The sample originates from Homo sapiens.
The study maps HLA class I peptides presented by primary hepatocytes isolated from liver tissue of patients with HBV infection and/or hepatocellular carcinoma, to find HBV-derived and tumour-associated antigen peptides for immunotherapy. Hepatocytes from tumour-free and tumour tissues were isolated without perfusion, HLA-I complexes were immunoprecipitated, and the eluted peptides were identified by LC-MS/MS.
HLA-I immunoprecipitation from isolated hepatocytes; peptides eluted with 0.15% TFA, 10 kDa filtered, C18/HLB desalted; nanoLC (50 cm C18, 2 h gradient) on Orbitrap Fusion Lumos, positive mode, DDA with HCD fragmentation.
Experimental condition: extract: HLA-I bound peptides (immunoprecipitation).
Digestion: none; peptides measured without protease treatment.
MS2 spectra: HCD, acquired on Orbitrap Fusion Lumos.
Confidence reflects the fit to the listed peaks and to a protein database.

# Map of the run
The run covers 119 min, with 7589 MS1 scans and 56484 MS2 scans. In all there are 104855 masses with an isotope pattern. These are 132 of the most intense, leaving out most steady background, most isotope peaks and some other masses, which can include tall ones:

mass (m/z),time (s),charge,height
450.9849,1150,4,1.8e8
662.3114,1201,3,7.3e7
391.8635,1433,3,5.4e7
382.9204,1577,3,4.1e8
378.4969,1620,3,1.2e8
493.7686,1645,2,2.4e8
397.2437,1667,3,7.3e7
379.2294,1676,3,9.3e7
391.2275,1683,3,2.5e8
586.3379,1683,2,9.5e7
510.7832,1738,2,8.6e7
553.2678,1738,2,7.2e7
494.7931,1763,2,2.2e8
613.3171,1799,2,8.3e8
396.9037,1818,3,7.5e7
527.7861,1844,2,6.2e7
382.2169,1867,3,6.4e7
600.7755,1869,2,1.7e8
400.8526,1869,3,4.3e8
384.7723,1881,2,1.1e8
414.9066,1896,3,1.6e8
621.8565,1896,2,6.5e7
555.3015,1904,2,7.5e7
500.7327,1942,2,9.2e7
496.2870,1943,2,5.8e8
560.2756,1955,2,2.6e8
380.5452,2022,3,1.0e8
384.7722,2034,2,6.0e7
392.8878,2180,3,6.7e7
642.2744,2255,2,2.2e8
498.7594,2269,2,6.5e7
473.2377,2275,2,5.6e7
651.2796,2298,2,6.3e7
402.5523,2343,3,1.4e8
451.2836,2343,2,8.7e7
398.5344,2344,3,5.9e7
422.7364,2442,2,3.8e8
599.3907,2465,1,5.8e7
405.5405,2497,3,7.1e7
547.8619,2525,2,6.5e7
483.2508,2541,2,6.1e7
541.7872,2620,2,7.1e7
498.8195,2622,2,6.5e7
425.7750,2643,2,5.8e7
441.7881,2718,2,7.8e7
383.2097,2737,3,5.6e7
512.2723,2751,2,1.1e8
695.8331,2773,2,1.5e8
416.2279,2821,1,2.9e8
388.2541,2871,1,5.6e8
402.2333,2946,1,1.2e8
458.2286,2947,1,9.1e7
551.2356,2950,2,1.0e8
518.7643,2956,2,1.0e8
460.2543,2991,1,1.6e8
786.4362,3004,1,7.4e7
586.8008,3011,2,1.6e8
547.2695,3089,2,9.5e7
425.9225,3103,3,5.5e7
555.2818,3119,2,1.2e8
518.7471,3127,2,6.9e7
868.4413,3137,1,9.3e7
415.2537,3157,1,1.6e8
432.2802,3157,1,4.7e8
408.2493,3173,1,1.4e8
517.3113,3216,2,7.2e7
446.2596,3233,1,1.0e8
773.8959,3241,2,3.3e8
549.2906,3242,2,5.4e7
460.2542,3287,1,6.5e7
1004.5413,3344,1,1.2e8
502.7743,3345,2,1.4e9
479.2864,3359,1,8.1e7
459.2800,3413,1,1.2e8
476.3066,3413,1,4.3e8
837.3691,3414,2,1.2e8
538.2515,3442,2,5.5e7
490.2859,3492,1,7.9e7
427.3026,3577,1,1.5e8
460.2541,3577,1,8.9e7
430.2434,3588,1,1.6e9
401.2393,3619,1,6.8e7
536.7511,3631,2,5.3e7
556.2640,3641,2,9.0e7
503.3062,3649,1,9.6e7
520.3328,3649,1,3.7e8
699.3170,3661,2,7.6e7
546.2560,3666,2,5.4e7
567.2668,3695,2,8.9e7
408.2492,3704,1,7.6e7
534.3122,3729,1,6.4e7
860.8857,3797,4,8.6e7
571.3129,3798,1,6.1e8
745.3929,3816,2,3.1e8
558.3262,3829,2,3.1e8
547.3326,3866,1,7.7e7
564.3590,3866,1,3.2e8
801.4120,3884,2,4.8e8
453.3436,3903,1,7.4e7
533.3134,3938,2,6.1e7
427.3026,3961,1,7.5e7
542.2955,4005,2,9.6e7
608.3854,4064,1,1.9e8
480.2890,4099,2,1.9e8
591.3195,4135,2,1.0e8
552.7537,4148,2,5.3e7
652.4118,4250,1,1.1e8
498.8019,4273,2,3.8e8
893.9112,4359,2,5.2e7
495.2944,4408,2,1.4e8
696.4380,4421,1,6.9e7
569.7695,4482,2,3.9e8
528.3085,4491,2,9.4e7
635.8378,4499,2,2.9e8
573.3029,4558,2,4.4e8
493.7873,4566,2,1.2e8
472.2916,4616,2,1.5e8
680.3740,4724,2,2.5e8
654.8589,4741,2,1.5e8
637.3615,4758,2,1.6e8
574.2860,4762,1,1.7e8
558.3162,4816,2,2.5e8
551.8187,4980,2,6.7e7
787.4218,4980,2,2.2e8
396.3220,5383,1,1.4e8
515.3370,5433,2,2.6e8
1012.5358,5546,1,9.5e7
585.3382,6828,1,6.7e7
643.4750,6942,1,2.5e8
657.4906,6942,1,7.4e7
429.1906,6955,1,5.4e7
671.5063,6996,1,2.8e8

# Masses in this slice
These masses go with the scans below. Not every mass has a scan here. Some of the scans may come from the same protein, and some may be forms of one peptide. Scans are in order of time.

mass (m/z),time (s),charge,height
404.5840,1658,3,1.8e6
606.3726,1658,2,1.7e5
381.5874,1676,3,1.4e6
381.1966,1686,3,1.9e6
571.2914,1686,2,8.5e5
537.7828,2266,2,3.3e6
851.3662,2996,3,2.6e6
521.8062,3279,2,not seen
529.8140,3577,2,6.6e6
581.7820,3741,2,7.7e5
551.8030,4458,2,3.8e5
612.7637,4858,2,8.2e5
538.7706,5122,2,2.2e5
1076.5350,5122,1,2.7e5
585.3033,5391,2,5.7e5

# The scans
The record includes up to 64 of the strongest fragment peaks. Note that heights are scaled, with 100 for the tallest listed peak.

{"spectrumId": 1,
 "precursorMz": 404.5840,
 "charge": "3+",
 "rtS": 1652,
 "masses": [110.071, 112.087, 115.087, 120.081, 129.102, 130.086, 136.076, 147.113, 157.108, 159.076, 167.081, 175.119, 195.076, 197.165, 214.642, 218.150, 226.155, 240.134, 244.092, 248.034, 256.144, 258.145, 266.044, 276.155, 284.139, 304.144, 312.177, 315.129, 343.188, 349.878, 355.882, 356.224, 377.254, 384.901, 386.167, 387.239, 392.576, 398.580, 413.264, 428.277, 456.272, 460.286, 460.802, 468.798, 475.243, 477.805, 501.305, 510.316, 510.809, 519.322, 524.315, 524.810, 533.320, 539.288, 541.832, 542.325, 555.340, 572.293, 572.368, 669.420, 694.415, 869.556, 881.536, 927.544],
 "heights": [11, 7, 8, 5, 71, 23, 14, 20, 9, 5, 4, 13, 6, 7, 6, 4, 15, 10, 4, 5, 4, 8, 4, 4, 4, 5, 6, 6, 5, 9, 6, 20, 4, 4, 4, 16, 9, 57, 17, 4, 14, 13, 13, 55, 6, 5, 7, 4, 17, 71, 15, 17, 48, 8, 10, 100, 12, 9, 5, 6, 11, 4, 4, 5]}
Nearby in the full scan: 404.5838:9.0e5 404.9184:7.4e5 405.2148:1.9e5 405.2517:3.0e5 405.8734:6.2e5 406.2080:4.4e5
Candidates, best first:
- RWLVRPKEK - 0.99
Protein: Retinol dehydrogenase 10 (RDH10, Q8IZV5)
Peak assignments:
129.102: y1-18
519.322: y8-18^2
398.580: prec-18^3
468.798: b7^2
533.320: b8^2
130.086: y1-17
356.224: b5^2
147.113: y1
524.810: b8-17^2
226.155: internal PK
524.315: b8-18^2
456.272: b3
460.286: b7-17^2
555.340: b4
694.415: b5-17
258.145: y2-18
112.087: imm(R-17)
501.305: y4
343.188: b2
869.556: y7
276.155: y2
428.277: a3

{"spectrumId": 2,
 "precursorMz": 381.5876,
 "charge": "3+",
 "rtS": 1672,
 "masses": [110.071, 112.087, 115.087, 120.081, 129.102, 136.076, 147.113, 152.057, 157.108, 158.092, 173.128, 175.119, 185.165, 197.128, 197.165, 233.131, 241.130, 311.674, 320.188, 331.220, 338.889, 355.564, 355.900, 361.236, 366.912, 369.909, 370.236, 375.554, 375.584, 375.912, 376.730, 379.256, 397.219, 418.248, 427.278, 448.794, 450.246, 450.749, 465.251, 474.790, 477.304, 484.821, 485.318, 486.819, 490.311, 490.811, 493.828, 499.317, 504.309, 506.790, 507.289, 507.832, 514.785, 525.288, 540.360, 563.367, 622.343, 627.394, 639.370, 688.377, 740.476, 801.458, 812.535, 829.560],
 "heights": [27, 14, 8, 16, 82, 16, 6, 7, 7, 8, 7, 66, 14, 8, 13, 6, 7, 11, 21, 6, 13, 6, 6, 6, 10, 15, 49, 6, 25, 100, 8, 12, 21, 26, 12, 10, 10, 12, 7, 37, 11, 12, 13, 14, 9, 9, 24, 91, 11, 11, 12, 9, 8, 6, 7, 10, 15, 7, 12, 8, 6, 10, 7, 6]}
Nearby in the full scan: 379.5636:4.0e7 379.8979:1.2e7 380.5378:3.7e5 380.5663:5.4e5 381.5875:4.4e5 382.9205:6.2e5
Candidates, best first:
- KTRLSLIRR - 0.99
Protein: Unconventional myosin-IXa (MYO9A, B2RTY4)
Peak assignments:
375.912: prec-17^3
499.317: y8-17^2
175.119: y1
375.584: prec-18^3
112.087: imm(R-17)
485.318: b8^2 isotope
338.889: y8^3
379.256: y6^2
484.821: b8^2
427.278: y3-17
448.794: y7-17^2
507.832: y8^2
158.092: y1-17
627.394: y5-17
157.108: y1-18
812.535: b7
540.360: y4-17
740.476: y6-17
331.220: y2

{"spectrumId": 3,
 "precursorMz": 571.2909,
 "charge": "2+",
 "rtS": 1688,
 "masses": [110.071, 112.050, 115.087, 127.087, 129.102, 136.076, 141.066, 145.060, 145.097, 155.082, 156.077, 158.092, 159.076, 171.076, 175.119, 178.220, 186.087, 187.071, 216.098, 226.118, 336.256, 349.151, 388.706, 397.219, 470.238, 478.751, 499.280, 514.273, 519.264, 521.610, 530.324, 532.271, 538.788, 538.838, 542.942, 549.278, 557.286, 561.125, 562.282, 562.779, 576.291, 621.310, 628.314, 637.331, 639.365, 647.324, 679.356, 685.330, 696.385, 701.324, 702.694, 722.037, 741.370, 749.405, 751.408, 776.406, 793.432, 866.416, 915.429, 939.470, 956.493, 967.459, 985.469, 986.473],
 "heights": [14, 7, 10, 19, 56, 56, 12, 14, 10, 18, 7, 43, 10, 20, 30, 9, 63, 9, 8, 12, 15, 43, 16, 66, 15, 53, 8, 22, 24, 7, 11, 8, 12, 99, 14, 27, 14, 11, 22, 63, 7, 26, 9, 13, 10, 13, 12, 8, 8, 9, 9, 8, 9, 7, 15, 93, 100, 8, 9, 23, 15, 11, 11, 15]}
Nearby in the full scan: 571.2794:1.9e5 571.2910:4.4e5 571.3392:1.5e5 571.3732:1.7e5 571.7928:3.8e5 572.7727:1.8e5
Candidates, best first:
- NAYPYTRTR - 0.99
Protein: Membrane-associated phosphatidylinositol transfer protein 1 (PITPNM1, O00562) (or a close relative)
Peak assignments:
793.432: y6
776.406: y6-17
397.219: y6^2
562.779: prec-17^2
186.087: b2
136.076: imm(Y)
478.751: y7^2
158.092: a2
349.151: b3
175.119: y1
939.470: y7-17
562.282: prec-18^2
514.273: y8^2
388.706: y6-17^2
956.493: y7
470.238: y7-17^2
679.356: y5-17
967.459: b8
696.385: y5
866.416: b7

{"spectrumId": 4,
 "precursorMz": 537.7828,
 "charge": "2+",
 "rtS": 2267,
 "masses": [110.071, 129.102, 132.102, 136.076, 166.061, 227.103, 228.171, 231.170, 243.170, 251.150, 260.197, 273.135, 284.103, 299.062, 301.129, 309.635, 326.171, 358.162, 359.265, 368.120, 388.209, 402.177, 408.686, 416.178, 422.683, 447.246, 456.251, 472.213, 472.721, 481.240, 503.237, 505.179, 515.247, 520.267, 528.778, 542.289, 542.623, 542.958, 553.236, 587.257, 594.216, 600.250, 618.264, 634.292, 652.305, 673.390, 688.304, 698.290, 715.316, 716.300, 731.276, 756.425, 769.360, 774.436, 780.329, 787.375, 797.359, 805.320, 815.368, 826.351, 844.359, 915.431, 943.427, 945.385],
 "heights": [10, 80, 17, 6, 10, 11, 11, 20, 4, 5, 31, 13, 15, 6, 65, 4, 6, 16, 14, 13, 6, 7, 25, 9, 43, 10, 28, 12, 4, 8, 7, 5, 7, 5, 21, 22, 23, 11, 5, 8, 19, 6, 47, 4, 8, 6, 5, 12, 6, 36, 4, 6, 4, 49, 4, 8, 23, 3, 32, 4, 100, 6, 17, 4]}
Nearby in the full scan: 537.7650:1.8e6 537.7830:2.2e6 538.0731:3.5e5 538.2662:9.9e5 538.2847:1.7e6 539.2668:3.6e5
Candidates, best first:
- YHTNAEVKL - 0.99
Protein: SH2 domain-containing protein 3C (SH2D3C, Q8N5H7)
Peak assignments:
301.129: b2
774.436: y7
716.300: b6
815.368: b7
260.197: y2
456.251: y8^2
797.359: b7-18
528.778: prec-18^2
132.102: y1
359.265: y3
273.135: a2
698.290: b6-18
447.246: y8-18^2
110.071: imm(H)
416.178: internal TNAE
787.375: a7
587.257: b5
402.177: b3
136.076: imm(Y)
673.390: y6
756.425: y7-18
688.304: a6
243.170: y2-17

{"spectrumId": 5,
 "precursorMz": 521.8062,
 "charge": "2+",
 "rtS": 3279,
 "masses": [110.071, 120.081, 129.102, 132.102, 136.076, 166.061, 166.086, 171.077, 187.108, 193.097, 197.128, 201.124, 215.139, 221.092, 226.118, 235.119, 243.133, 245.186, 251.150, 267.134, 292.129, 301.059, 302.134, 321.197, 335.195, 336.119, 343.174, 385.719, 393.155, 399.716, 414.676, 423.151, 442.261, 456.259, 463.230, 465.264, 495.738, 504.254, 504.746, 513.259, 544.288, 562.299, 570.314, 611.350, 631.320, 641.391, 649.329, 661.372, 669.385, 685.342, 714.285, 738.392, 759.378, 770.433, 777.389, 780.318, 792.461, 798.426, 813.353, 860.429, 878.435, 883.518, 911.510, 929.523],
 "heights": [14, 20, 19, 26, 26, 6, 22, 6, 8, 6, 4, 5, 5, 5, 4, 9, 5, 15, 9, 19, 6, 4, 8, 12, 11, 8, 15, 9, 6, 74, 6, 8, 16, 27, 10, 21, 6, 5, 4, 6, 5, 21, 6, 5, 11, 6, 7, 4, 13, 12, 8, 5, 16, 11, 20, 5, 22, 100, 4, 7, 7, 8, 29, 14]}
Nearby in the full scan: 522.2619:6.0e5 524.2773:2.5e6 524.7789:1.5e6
Candidates, best first:
- IHRYVELL - 0.99
Protein: AP-1 complex subunit sigma-2 (AP1S2, P56377) (or a close relative)
Peak assignments:
798.426: b6
399.716: b6^2
911.510: b7
456.259: b7^2
132.102: y1
136.076: imm(Y)
792.461: y6
465.264: y7^2
245.186: y2
929.523: y7
110.071: imm(H)
669.385: b5
770.433: a6
335.195: b5^2
251.150: b2
883.518: a7
641.391: a5
570.314: b4
215.139: internal EL-28
243.133: internal EL

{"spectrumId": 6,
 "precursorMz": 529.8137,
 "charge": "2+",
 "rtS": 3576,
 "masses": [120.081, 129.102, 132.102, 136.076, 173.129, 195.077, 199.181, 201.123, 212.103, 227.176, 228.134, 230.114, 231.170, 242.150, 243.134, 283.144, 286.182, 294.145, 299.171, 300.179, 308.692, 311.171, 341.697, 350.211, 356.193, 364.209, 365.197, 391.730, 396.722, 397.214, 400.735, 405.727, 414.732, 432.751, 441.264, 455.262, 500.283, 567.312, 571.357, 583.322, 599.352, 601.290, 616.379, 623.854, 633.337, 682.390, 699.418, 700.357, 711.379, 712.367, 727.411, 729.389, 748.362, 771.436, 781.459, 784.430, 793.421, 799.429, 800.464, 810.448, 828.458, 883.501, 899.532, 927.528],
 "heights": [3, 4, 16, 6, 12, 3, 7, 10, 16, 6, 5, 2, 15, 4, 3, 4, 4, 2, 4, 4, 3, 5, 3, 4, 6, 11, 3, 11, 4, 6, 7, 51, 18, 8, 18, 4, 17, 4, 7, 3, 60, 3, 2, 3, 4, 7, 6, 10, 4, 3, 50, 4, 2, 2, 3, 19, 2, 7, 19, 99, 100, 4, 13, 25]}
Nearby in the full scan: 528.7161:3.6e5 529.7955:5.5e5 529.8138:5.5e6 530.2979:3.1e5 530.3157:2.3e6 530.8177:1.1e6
Candidates, best first:
- TRELVQTVL - 0.99
Protein: AP-1 complex subunit sigma-2 (AP1S2, P56377)
Peak assignments:
828.458: b7
810.448: b7-18
599.352: b5
405.727: b7-18^2
727.411: b6
927.528: b8
800.464: a7
414.732: b7^2
500.283: b4
212.103: internal QT-18
132.102: y1
231.170: y2
899.532: a8
173.129: internal TV-28
364.209: b6^2
201.123: internal TV
571.357: a5
699.418: a6
228.134: internal VQ
300.179: b5^2
455.262: b8-18^2
243.134: internal EL
230.114: internal QT

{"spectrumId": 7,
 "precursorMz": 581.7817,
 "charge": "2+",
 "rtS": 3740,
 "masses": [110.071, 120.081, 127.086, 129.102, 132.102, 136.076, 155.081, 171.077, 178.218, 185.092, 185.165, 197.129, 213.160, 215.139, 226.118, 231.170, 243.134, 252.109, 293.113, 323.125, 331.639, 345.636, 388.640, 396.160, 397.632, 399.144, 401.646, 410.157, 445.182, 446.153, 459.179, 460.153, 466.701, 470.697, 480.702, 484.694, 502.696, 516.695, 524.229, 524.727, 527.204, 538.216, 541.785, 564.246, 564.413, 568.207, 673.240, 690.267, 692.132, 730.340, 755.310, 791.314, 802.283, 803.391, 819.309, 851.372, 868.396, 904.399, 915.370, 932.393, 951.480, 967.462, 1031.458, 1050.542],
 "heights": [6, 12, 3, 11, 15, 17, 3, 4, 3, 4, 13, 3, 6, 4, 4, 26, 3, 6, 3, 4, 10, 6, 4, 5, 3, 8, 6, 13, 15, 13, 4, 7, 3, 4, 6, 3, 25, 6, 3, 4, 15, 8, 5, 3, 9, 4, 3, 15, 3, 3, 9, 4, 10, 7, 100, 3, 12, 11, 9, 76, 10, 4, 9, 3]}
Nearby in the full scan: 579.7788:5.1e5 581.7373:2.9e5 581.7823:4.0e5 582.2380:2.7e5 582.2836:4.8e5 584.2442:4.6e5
Candidates, best first:
- NHM[Oxidation]QYEIVI - 0.99
Protein: Inter-alpha-trypsin inhibitor heavy chain H1 (ITIH1, P19827)
Peak assignments:
819.309: b6
932.393: b7
231.170: y2
136.076: imm(Y)
132.102: y1
690.267: b5
527.204: b4
410.157: b6^2
868.396: b7-64
904.399: a7
802.283: b6-17
755.310: b6-64
915.370: b7-17
1031.458: b8
399.144: b3
252.109: b2
213.160: y2-18
401.646: b6-17^2
345.636: b5^2
110.071: imm(H)
791.314: a6
215.139: internal EI-28
568.207: internal M[Oxidation]QYE
967.462: b8-64
466.701: b7^2
243.134: internal EI
293.113: internal YE
673.240: b5-17

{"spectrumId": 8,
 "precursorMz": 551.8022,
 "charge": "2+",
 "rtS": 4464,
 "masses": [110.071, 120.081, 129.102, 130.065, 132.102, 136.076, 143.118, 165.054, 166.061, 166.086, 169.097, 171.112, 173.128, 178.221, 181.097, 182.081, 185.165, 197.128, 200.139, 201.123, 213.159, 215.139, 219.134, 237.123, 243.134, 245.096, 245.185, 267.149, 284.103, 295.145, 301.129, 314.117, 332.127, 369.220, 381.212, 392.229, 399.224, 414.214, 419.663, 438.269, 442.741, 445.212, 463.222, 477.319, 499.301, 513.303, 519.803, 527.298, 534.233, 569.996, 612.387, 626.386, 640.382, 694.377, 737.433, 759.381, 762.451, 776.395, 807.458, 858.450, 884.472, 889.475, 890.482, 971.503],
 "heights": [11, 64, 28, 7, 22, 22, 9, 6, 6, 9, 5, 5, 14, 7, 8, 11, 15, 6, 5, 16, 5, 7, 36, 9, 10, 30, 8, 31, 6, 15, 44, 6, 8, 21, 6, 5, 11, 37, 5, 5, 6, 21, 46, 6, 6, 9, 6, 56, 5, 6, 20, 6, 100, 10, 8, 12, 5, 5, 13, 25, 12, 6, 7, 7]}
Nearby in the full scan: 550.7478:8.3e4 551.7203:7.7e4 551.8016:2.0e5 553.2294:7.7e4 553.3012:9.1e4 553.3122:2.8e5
Candidates, best first:
- YHILLPM[Oxidation]SL - 0.99
Protein: Membrane-associated phosphatidylinositol transfer protein 1 (PITPNM1, O00562)
Peak assignments:
640.382: b5
527.298: b4
463.222: y4
301.129: b2
414.214: b3
219.134: y2
245.096: internal PM[Oxidation]
132.102: y1
136.076: imm(Y)
369.220: b6^2
445.212: y4-18
612.387: a5
201.123: y2-18
884.472: b7
399.224: y4-64
110.071: imm(H)
332.127: internal PM[Oxidation]S
737.433: b6
971.503: b8
442.741: b7^2
477.319: internal HILL
314.117: internal PM[Oxidation]S-18
519.803: prec-64^2
499.301: a4

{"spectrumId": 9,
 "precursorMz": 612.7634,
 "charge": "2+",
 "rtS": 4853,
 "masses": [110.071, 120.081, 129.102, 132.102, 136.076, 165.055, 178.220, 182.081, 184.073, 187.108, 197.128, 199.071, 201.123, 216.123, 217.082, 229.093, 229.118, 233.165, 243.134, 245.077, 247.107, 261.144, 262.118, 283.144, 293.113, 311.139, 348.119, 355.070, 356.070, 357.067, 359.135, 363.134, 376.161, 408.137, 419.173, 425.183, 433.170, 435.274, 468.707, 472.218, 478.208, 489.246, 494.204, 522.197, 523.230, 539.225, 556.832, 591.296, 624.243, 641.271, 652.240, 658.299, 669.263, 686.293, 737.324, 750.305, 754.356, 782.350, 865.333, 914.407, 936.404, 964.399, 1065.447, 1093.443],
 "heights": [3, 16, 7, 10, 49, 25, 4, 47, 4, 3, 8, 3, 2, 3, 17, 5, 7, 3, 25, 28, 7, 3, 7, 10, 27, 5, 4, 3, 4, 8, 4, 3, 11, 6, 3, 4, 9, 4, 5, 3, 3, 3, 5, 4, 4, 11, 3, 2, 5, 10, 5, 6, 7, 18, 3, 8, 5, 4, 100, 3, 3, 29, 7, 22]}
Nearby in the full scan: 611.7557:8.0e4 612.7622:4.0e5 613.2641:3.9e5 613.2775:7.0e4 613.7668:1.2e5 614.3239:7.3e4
Candidates, best first:
- YFNNFIDEY - 0.99
Protein: Cholinephosphotransferase 1 (CHPT1, Q8WUD6)
Peak assignments:
136.076: imm(Y)
182.081: y1
293.113: y2-18
686.293: b5
120.081: imm(F)
376.161: internal FNN
539.225: b4
283.144: a2
669.263: b5-17
408.137: y3-18
658.299: a5
311.139: b2
782.350: b6-17
425.183: b3
523.230: internal FNNF
522.197: b4-17
489.246: internal NNFI
914.407: b7

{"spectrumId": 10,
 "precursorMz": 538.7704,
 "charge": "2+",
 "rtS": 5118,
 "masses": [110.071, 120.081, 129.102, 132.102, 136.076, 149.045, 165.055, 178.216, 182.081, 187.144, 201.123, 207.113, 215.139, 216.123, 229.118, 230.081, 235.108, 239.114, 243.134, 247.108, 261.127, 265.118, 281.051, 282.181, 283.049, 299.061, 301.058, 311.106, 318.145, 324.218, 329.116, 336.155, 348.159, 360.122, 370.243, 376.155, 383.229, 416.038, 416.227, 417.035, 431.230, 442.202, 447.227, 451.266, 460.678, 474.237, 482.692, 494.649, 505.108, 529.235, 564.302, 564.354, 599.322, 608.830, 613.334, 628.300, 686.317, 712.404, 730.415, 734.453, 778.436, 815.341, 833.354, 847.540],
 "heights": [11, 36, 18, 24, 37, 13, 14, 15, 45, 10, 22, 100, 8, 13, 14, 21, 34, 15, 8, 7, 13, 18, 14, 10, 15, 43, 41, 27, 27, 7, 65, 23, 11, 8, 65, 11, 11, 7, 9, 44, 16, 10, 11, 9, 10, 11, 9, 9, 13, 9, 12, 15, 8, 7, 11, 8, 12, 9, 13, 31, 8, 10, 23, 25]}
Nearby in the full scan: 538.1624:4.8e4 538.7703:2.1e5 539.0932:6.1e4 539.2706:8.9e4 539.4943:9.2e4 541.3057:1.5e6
Candidates, best first:
- SFTIVSLM[Oxidation]Y - 0.99
Protein: Phosphatidylserine synthase 1 (PTDSS1, P48651)
Peak assignments:
207.113: a2
329.116: y2
182.081: y1
136.076: imm(Y)
120.081: imm(F)
235.108: b2
318.145: b3-18
311.106: y2-18
336.155: b3
265.118: y2-64
431.230: b4-18
730.415: b7-18
564.302: y5-64
348.159: internal SLM[Oxidation]
447.227: internal VSLM[Oxidation]
442.202: y3
529.235: y4
778.436: y7-64
628.300: y5

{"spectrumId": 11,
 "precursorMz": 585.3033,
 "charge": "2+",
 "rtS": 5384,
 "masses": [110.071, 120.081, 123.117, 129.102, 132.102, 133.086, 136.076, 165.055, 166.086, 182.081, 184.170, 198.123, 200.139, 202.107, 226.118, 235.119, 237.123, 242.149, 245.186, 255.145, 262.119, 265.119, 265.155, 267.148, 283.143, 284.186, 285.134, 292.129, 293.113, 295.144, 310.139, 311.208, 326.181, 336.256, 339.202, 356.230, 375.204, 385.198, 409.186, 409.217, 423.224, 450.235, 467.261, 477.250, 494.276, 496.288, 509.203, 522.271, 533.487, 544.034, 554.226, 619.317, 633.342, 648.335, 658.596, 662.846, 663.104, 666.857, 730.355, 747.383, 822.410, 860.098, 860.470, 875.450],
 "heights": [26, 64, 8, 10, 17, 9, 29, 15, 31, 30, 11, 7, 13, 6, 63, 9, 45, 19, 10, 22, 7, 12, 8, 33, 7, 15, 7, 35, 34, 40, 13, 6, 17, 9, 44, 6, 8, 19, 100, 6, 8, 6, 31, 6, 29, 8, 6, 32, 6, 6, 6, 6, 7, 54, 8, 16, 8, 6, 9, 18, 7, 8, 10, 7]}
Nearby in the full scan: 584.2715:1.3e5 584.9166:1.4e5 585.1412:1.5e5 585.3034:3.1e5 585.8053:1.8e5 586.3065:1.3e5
Candidates, best first:
- FFNIPQIQY - 0.99
Protein: Small ribosomal subunit protein mS25 (MRPS25, P82663)
Peak assignments:
409.186: b3
120.081: imm(F)
226.118: internal PQ
648.335: y5
339.202: internal IPQ
295.144: b2
292.129: y2-18
293.113: y2-17
267.148: a2
522.271: b4
467.261: internal PQIQ
182.081: y1
494.276: a4
136.076: imm(Y)
242.149: internal QI
747.383: b6
310.139: y2
860.470: b7
730.355: b6-17
375.204: internal FNI
423.224: y3
198.123: internal PQ-28
262.119: internal FN
619.317: b5

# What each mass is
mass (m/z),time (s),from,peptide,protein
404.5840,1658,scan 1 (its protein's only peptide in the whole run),RWLVRPKEK,RDH10 (rests on one peptide)
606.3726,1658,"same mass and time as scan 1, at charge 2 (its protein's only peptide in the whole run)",RWLVRPKEK,RDH10 (rests on one peptide)
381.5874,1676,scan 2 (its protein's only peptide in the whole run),KTRLSLIRR,MYO9A (rests on one peptide)
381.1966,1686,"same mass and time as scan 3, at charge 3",NAYPYTRTR,PITPNM1 (or a close relative)
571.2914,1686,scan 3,NAYPYTRTR,PITPNM1 (or a close relative)
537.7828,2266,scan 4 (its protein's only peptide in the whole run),YHTNAEVKL,SH2D3C (rests on one peptide)
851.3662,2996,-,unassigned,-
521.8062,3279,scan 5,IHRYVELL,AP1S2 (or a close relative)
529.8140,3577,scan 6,TRELVQTVL,AP1S2
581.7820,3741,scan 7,NHM[Oxidation]QYEIVI,ITIH1
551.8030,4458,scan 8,YHILLPM[Oxidation]SL,PITPNM1
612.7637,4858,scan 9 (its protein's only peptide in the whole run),YFNNFIDEY,CHPT1 (rests on one peptide)
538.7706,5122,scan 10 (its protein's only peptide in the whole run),SFTIVSLM[Oxidation]Y,PTDSS1 (rests on one peptide)
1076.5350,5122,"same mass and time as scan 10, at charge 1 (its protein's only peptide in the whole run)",SFTIVSLM[Oxidation]Y,PTDSS1 (rests on one peptide)
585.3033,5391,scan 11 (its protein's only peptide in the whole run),FFNIPQIQY,MRPS25 (rests on one peptide)

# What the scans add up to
- Scans 3 and 8: 2 peptides of Membrane-associated phosphatidylinositol transfer protein 1 (PITPNM1, O00562). These scans cover residues 6-14 and 90-98 of its 1244 residues. 1 of the peptides could also come from a close relative.
- Scans 5 and 6: 2 peptides of AP-1 complex subunit sigma-2 (AP1S2, P56377). These scans cover residues 31-39 and 83-90 of its 157 residues. 1 of the peptides could also come from a close relative.